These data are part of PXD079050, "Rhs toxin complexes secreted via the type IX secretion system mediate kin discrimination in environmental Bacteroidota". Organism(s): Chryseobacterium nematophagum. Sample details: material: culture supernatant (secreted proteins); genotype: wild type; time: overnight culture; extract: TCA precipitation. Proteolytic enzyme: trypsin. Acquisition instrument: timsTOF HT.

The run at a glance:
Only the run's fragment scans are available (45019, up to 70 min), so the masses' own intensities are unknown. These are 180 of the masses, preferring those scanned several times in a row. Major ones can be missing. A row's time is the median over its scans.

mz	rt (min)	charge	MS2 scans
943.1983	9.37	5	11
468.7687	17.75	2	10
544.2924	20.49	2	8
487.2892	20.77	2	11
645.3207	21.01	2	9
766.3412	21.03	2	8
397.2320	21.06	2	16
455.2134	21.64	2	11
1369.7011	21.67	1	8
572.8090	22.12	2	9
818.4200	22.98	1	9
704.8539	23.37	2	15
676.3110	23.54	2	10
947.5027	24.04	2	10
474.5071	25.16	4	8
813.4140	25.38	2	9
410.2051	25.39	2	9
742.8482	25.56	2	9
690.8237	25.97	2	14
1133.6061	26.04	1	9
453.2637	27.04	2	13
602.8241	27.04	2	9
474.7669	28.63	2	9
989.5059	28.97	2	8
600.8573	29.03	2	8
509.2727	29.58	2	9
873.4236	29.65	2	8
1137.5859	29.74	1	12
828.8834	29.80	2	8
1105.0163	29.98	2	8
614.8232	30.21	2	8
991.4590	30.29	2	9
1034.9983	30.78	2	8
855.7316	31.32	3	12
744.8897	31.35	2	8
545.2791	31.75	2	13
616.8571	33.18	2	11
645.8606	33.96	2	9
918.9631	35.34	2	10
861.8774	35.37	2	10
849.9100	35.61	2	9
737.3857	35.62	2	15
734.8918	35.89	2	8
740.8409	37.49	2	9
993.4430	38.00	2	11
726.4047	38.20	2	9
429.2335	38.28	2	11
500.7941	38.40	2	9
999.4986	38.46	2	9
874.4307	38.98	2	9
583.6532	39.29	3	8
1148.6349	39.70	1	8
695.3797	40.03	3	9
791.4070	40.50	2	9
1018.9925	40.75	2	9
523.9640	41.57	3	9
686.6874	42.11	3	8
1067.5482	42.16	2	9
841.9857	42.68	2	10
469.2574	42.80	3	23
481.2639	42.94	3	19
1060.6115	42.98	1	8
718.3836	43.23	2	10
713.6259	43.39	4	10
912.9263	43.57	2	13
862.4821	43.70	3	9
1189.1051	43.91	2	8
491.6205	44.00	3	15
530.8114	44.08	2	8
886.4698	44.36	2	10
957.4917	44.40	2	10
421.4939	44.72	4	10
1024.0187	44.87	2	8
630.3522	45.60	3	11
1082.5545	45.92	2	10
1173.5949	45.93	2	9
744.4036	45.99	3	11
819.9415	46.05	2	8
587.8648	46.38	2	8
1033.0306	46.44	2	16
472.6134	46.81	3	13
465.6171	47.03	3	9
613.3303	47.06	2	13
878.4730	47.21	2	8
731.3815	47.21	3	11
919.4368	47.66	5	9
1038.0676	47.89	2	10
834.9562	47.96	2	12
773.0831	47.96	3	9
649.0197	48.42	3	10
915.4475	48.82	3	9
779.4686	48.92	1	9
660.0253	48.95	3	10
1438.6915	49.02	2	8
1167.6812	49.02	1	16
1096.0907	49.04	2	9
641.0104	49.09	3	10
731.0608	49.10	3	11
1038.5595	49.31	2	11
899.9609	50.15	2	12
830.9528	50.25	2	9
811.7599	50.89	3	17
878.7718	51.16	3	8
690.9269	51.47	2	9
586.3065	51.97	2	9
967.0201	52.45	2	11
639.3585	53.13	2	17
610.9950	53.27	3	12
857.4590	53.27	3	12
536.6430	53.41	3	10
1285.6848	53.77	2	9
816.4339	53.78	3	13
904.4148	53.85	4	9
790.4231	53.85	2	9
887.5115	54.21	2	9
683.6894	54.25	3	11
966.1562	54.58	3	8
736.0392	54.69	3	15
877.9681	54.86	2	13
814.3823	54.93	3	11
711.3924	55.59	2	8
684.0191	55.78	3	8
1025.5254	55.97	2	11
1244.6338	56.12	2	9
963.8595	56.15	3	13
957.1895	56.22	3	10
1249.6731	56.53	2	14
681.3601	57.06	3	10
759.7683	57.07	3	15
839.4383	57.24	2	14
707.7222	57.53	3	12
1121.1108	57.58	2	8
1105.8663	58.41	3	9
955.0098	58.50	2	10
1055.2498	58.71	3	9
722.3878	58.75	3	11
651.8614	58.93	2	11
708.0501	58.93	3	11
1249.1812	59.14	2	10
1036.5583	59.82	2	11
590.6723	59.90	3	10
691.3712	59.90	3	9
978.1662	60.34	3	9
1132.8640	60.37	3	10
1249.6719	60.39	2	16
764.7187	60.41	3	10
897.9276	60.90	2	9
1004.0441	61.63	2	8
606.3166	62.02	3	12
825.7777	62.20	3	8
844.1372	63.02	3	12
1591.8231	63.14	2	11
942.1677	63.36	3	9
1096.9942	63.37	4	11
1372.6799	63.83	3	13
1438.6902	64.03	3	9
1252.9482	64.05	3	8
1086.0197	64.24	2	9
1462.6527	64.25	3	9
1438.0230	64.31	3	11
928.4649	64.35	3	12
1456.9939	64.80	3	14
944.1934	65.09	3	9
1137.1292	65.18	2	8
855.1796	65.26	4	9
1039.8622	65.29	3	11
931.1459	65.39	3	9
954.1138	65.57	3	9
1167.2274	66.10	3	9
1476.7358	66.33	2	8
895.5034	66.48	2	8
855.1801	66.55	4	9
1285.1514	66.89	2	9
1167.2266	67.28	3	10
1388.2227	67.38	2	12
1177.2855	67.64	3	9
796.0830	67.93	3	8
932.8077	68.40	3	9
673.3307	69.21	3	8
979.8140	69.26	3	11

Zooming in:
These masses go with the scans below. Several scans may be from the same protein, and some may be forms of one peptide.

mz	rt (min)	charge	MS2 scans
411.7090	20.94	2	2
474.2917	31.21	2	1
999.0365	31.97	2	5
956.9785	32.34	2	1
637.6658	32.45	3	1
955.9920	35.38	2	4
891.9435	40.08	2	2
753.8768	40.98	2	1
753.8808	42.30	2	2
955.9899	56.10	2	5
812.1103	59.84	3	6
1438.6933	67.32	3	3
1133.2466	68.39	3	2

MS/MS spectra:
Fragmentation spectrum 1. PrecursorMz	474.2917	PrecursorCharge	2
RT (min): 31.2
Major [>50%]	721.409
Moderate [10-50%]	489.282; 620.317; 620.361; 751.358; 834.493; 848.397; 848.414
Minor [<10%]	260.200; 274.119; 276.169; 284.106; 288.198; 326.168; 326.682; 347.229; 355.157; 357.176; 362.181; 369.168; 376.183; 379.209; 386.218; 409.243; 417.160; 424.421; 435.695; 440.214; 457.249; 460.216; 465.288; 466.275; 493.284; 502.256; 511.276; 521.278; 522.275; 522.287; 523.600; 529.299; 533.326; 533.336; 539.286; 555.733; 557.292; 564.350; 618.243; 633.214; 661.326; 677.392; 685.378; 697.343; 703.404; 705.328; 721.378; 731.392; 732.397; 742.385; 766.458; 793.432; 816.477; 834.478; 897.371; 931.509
Interpreted peaks:
mz,ion
260.200,y2+
347.229,y3+
533.326,y5+
620.361,y6+
721.409,y7+
834.493,y8+
703.404,y7-H2O+
816.477,y8-H2O+
465.288,p-H2O++
Match: LITSSVSLK (99%)
From: T9SS C-terminal target domain-containing protein (D1632_13610, A0A3M7L9H3)

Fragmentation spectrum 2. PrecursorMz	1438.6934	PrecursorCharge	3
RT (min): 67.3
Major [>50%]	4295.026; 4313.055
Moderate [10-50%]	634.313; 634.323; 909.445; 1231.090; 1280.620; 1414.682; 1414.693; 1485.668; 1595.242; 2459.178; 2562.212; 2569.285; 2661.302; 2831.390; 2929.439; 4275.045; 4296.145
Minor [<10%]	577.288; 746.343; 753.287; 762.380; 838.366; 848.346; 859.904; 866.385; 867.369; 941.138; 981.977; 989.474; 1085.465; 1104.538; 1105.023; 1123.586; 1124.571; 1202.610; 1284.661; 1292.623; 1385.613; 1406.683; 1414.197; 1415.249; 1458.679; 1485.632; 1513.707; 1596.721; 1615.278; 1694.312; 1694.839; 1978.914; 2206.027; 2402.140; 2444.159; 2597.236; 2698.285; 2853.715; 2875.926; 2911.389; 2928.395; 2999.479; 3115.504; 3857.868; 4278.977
Interpreted peaks: no ion series assigned
Match: unassigned
Some peaks fit a peptide that may have been co-isolated: MDFSNASLGYLNATPAVTGPVDLNFTNTNYTIFQGTNNTK (3+, m/z 1438.02): y6+ 634.313, b7+ 753.287, y7+ 762.380, y8+ 909.445, b14+ 1485.668, y19+ 2206.027, y22+ 2459.178, y28+ 2999.479

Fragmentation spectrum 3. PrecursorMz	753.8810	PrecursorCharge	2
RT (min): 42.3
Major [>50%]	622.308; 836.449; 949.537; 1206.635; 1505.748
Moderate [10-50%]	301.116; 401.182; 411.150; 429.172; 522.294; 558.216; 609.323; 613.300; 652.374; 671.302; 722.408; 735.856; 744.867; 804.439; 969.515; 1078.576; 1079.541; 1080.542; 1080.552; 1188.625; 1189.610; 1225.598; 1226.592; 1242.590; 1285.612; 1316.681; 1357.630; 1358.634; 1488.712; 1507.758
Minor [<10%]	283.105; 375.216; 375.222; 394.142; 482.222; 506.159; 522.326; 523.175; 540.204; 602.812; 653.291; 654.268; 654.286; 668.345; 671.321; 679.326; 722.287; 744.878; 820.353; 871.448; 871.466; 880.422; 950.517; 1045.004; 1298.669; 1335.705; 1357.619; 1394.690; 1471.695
Interpreted peaks:
mz,ion
375.222,y3+
522.294,y4+
609.323,y5+
722.408,y6+
836.449,y7+
949.537,y8+
1078.576,y9+
1206.635,y10+
301.116,b3+
429.172,b4+
558.216,b5+
671.302,b6+
1188.625,y10-H2O+
1189.610,y10-NH3+
1316.681,y11-H2O+
283.105,b3-H2O+
540.204,b5-H2O+
653.291,b6-H2O+
654.268,b6-NH3+
880.422,b8-H2O+
744.867,p-H2O++
Match: GN[+0.9840]QQEINLSFVEK (55%); else GNQ[+0.9840]QEINLSFVEK (45%)
From: T9SS C-terminal target domain-containing protein (D1632_13610, A0A3M7L9H3)

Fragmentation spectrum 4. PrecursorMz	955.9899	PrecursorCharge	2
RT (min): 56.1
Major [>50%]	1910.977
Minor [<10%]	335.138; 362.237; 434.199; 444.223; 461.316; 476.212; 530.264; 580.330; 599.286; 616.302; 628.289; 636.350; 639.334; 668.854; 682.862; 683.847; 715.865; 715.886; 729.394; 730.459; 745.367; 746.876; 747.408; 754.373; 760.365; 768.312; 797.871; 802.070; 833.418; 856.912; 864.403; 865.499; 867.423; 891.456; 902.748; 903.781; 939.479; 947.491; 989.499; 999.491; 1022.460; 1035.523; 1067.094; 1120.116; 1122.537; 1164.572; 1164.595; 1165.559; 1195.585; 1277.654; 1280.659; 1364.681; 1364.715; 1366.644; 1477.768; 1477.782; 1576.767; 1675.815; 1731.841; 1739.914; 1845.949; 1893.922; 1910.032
Interpreted peaks:
mz,ion
362.237,y3+
461.316,y4+
1035.523,y9+
1164.572,y10+
1277.654,y11+
639.334,y11++
1364.681,y12+
682.862,y12++
1477.768,y13+
1739.914,y15+
335.138,b3+
434.199,b4+
747.408,b7+
530.264,b5-NH3+
616.302,b6-H2O+
729.394,b7-H2O+
947.491,p-NH3++
1910.977,p+
Match: GNYVISIETENETVSKK (99%)
From: T9SS C-terminal target domain-containing protein (D1632_13610, A0A3M7L9H3)

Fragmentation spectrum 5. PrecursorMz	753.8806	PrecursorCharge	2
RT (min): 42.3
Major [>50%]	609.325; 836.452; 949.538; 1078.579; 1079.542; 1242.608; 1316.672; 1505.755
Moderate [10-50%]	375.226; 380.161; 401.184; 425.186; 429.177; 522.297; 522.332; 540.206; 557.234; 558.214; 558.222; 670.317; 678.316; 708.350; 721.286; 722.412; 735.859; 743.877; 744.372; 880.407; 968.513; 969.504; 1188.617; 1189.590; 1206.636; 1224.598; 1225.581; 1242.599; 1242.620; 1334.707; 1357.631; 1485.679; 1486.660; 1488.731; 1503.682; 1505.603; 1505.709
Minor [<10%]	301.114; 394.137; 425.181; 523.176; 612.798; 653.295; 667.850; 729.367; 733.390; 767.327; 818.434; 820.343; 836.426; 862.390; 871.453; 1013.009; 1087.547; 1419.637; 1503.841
Interpreted peaks:
mz,ion
375.226,y3+
522.297,y4+
609.325,y5+
722.412,y6+
836.452,y7+
949.538,y8+
1078.579,y9+
1206.636,y10+
1334.707,y11+
667.850,y11++
301.114,b3+
429.177,b4+
558.214,b5+
818.434,y7-H2O+
1188.617,y10-H2O+
1189.590,y10-NH3+
1316.672,y11-H2O+
540.206,b5-H2O+
653.295,b6-H2O+
767.327,b7-H2O+
880.407,b8-H2O+
Match: GN[+0.9840]QQEINLSFVEK (75%); else GNQQEINLSFVEK selected as M+1 (20%)
From: T9SS C-terminal target domain-containing protein (D1632_13610, A0A3M7L9H3)

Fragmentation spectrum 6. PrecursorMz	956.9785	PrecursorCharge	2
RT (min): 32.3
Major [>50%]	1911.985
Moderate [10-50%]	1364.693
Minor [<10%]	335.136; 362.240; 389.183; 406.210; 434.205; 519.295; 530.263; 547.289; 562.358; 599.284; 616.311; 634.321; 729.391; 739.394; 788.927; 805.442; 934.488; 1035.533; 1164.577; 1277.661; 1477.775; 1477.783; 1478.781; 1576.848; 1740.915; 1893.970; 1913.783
Interpreted peaks:
mz,ion
362.240,y3+
562.358,y5+
805.442,y7+
934.488,y8+
1035.533,y9+
1164.577,y10+
1277.661,y11+
1364.693,y12+
1477.775,y13+
739.394,y13++
1576.848,y14+
788.927,y14++
530.263,b5-H2O+
1478.781,y13+ M+1
Match: GN[+0.9840]YVISIETENETVSKK selected as M+1 (65%)
From: T9SS C-terminal target domain-containing protein (D1632_13610, A0A3M7L9H3), if the peptide is right

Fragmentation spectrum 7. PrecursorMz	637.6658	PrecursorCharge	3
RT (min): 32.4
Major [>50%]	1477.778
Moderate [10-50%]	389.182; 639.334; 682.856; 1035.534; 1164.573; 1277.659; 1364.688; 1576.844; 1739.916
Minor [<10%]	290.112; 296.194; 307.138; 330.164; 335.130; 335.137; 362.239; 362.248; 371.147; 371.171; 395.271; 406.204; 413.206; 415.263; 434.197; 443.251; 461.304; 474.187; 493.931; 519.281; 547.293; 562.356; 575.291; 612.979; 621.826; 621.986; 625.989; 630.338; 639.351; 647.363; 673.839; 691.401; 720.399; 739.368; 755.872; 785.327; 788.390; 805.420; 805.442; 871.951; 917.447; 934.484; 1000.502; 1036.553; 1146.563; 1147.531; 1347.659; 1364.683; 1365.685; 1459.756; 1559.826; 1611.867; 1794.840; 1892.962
Same neutral mass as scan 4, in a different charge state, but 24 min earlier. Recurring here: that scan's y9+, y10+, y11+, y11++, y12+, y12++, y13+ and y15+.
Interpreted peaks:
mz,ion
362.239,y3+
461.304,y4+
562.356,y5+
691.401,y6+
805.442,y7+
934.484,y8+
1035.534,y9+
1164.573,y10+
1277.659,y11+
639.334,y11++
1364.688,y12+
682.856,y12++
1477.778,y13+
1576.844,y14+
1739.916,y15+
335.137,b3+
434.197,b4+
547.293,b5+
917.447,y8-NH3+
1146.563,y10-H2O+
630.338,y11-H2O++
1347.659,y12-NH3+
673.839,y12-H2O++
1459.756,y13-H2O+
1559.826,y14-NH3+
307.138,a3+
330.164,int SIE
443.251,int ISIE
474.187,int ETEN
1365.685,y12+ M+1
Match: GNYVISIETENETVSKK (99%)
From: T9SS C-terminal target domain-containing protein (D1632_13610, A0A3M7L9H3)

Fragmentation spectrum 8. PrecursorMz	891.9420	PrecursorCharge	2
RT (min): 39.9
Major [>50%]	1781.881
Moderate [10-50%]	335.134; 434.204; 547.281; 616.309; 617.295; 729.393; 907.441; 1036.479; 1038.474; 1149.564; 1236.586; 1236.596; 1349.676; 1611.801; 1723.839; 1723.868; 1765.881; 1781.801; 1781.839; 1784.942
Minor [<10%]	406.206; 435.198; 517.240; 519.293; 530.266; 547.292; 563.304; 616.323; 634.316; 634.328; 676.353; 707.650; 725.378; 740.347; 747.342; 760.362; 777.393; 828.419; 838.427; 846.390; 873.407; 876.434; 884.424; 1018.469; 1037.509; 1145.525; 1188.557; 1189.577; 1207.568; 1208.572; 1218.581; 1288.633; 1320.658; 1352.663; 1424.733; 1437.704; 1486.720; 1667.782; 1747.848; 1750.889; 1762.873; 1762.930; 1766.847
Against scan 4, this peptide measures about 128.10 Da lighter. Shared peaks include scan 4's b3+ and b4+. Moved by the same mass: that scan's y9+ to 907.441 (y8+ here), y10+ to 1036.479 (y9+ here), y11+ to 1149.564 (y10+ here), y12+ to 1236.596 (y11+ here), y13+ to 1349.676 (y12+ here).
Interpreted peaks:
mz,ion
563.304,y5+
907.441,y8+
1036.479,y9+
1149.564,y10+
1236.596,y11+
1349.676,y12+
1611.801,y14+
335.134,b3+
434.204,b4+
547.292,b5+
634.316,b6+
876.434,b8+
1018.469,y9-H2O+
1218.581,y11-H2O+
530.266,b5-NH3+
616.309,b6-H2O+
617.295,b6-NH3+
729.393,b7-H2O+
406.206,a4+
519.293,a5+
Match: GNYVISIETENETVSK (99%)
From: T9SS C-terminal target domain-containing protein (D1632_13610, A0A3M7L9H3)

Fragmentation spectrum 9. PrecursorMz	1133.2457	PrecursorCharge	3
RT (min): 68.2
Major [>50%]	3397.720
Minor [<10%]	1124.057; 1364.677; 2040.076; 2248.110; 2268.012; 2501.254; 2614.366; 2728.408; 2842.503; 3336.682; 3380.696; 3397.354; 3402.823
Interpreted peaks:
mz,ion
1364.677,y12+
2501.254,y22+
2614.366,y23+
2728.408,y24+
3397.720,p+
Match: GNQQEINLSFVEKGNYVISIETENETVSKK (60%)
From: T9SS C-terminal target domain-containing protein (D1632_13610, A0A3M7L9H3), if the peptide is right

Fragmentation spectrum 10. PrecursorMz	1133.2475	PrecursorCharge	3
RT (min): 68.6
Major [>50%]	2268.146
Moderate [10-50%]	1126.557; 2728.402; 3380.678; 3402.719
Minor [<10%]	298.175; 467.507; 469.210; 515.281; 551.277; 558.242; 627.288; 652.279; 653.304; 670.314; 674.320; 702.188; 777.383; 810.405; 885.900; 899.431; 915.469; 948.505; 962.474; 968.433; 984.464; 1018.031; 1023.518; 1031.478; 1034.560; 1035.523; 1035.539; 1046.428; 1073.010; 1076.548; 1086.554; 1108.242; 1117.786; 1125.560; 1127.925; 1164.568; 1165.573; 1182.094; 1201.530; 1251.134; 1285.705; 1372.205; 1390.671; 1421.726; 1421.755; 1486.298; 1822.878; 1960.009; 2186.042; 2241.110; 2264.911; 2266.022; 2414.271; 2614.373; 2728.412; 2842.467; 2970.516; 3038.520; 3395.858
Interpreted peaks:
mz,ion
1035.539,y9+
1164.568,y10+
2414.271,y21+
1251.134,y22++
2614.373,y23+
2728.402,y24+
2970.516,y26+
670.314,b6+
984.464,b9+
1182.094,b21++
1125.560,y20-NH3++
Match: GNQQEINLSFVEKGNYVISIETENETVSKK (60%)
From: T9SS C-terminal target domain-containing protein (D1632_13610, A0A3M7L9H3), if the peptide is right

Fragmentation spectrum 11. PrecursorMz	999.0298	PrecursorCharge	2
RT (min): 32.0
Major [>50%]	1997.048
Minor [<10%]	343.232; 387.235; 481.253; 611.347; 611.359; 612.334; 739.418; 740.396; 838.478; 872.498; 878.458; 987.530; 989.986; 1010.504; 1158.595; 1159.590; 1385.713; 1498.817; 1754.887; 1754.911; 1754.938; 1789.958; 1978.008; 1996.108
Interpreted peaks: no ion series assigned
Match: no reliable match
Some peaks fit a peptide that may have been co-isolated: LQQQIQVGNDWTNKPVK (2+, m/z 998.54): y3+ 343.232, b5+ 611.347, b7+ 838.478, y7+ 872.498, y8+ 987.530, y10+ 1158.595, y12+ 1385.713, y15+ 1754.911

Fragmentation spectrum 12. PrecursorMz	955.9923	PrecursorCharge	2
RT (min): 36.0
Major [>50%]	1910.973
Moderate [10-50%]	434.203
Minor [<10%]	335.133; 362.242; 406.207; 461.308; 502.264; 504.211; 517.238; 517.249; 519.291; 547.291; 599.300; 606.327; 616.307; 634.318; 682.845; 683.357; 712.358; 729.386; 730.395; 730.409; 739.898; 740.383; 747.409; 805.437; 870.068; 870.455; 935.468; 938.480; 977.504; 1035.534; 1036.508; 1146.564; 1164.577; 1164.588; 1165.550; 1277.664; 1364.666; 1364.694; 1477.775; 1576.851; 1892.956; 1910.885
Same precursor as scan 4, but 20 min earlier. Recurring here: that scan's b7+, y3+, y4+, y9+, y10+, y11+, y12+ and y13+.
Interpreted peaks:
mz,ion
362.242,y3+
461.308,y4+
805.437,y7+
1035.534,y9+
1164.577,y10+
1277.664,y11+
1364.694,y12+
682.845,y12++
1477.775,y13+
1576.851,y14+
870.455,y15++
335.133,b3+
434.203,b4+
547.291,b5+
634.318,b6+
747.409,b7+
977.504,b9+
1146.564,y10-H2O+
730.395,y13-H2O++
616.307,b6-H2O+
729.386,b7-H2O+
406.207,a4+
519.291,a5+
606.327,a6+
1910.973,p+
Match: GNYVISIETENETVSKK (99%)
From: T9SS C-terminal target domain-containing protein (D1632_13610, A0A3M7L9H3)

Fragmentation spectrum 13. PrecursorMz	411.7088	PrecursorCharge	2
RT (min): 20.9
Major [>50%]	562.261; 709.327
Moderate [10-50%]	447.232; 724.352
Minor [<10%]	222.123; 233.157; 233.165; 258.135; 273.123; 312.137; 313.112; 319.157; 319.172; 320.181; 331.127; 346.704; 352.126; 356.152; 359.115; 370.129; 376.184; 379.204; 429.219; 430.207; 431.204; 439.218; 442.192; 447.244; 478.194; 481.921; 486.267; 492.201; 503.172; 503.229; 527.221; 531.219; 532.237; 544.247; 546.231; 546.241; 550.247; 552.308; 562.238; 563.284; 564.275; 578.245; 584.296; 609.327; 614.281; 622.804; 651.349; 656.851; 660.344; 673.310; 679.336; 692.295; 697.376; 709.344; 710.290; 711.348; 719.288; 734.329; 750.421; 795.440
Interpreted peaks:
mz,ion
319.172,y3+
447.232,y4+
562.261,y5+
709.327,y6+
376.184,b3+
429.219,y4-H2O+
430.207,y4-NH3+
544.247,y5-H2O+
273.123,y5-NH3++
692.295,y6-NH3+
233.165,a2+
313.112,int DQS-H2O
331.127,int DQS
478.194,int FDQS
Match: IFDQSGR (98%)
From: T9SS C-terminal target domain-containing protein (D1632_13610, A0A3M7L9H3)

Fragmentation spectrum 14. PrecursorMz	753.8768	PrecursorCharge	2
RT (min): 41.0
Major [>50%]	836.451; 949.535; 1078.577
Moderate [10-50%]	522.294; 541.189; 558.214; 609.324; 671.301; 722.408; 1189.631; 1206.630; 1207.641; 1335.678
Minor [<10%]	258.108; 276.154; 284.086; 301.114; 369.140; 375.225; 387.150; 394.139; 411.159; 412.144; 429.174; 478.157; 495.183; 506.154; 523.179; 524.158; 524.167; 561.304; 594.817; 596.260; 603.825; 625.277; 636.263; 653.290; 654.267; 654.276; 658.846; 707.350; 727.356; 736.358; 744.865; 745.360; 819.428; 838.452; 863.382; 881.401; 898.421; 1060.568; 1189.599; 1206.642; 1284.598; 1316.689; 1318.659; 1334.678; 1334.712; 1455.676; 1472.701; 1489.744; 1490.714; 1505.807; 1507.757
Interpreted peaks:
mz,ion
276.154,y2+
375.225,y3+
522.294,y4+
609.324,y5+
722.408,y6+
836.451,y7+
949.535,y8+
1078.577,y9+
1206.642,y10+
603.825,y10++
1335.678,y11+
301.114,b3+
429.174,b4+
558.214,b5+
671.301,b6+
898.421,b8+
819.428,y7-NH3+
1060.568,y9-H2O+
1189.599,y10-NH3+
594.817,y10-H2O++
1318.659,y11-NH3+
284.086,b3-NH3+
411.159,b4-H2O+
412.144,b4-NH3+
541.189,b5-NH3+
653.290,b6-H2O+
654.276,b6-NH3+
881.401,b8-NH3+
744.865,p-H2O++
745.360,p-NH3++
258.108,int Q[+0.9840]Q
369.140,int Q[+0.9840]QE-H2O
387.150,int Q[+0.9840]QE
1207.641,y10+ M+1
Match: GNQ[+0.9840]QEINLSFVEK (80%); else GN[+0.9840]QQEINLSFVEK (20%)
From: T9SS C-terminal target domain-containing protein (D1632_13610, A0A3M7L9H3)

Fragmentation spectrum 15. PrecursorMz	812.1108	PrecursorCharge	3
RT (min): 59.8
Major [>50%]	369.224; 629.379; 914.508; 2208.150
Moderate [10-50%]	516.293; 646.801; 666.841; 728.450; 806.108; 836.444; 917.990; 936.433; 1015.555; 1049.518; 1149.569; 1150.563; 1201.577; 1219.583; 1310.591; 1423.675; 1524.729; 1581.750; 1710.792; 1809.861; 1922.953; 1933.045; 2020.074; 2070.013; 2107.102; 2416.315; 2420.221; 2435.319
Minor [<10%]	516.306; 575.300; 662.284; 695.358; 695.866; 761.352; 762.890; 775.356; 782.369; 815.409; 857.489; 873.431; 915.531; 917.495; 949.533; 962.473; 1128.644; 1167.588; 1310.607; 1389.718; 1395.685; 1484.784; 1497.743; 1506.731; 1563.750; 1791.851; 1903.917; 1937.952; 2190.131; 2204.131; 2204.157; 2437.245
Relative to scan 1, the neutral mass is about 1486.74 Da heavier. Moved by the same mass: scan 1's y5+ to 2020.074 (y18+ here), y6+ to 2107.102 (y19+ here), y7+ to 2208.150 (y20+ here).
Interpreted peaks:
mz,ion
836.444,y7+
949.533,y8+
917.495,y16++
1933.045,y17+
2020.074,y18+
2107.102,y19+
2208.150,y20+
2190.131,y20-H2O+
806.108,p-H2O+++
917.990,y16++ M+1
Match: LITSSVSLKGNQQEINLSFVEK (90%)
From: T9SS C-terminal target domain-containing protein (D1632_13610, A0A3M7L9H3)

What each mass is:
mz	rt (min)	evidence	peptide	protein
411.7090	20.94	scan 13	IFDQSGR	T9SS C-terminal target domain-containing protein (A0A3M7L9H3)
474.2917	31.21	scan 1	LITSSVSLK	T9SS C-terminal target domain-containing protein (A0A3M7L9H3)
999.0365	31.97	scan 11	unknown	-
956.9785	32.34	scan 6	GN[+0.9840]YVISIETENETVSKK selected as M+1 (uncertain)	T9SS C-terminal target domain-containing protein (A0A3M7L9H3), if the peptide is right
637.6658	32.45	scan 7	GNYVISIETENETVSKK	T9SS C-terminal target domain-containing protein (A0A3M7L9H3)
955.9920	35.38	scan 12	GNYVISIETENETVSKK	T9SS C-terminal target domain-containing protein (A0A3M7L9H3)
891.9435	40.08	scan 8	GNYVISIETENETVSK	T9SS C-terminal target domain-containing protein (A0A3M7L9H3)
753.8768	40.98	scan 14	GNQ[+0.9840]QEINLSFVEK (site uncertain)	T9SS C-terminal target domain-containing protein (A0A3M7L9H3)
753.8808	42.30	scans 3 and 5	GN[+0.9840]QQEINLSFVEK (uncertain)	T9SS C-terminal target domain-containing protein (A0A3M7L9H3)
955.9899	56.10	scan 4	GNYVISIETENETVSKK	T9SS C-terminal target domain-containing protein (A0A3M7L9H3)
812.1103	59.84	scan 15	LITSSVSLKGNQQEINLSFVEK	T9SS C-terminal target domain-containing protein (A0A3M7L9H3)
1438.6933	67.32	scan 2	unknown	-
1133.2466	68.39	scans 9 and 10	GNQQEINLSFVEKGNYVISIETENETVSKK (uncertain)	T9SS C-terminal target domain-containing protein (A0A3M7L9H3), if the peptide is right

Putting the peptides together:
- Scans 1, 3, 4, 5, 7, 8, 12, 13, 14 and 15: 6 peptides of T9SS C-terminal target domain-containing protein (D1632_13610, A0A3M7L9H3). These scans cover residues 230-275 of its 278 residues. Scans 6, 9 and 10 may belong here too.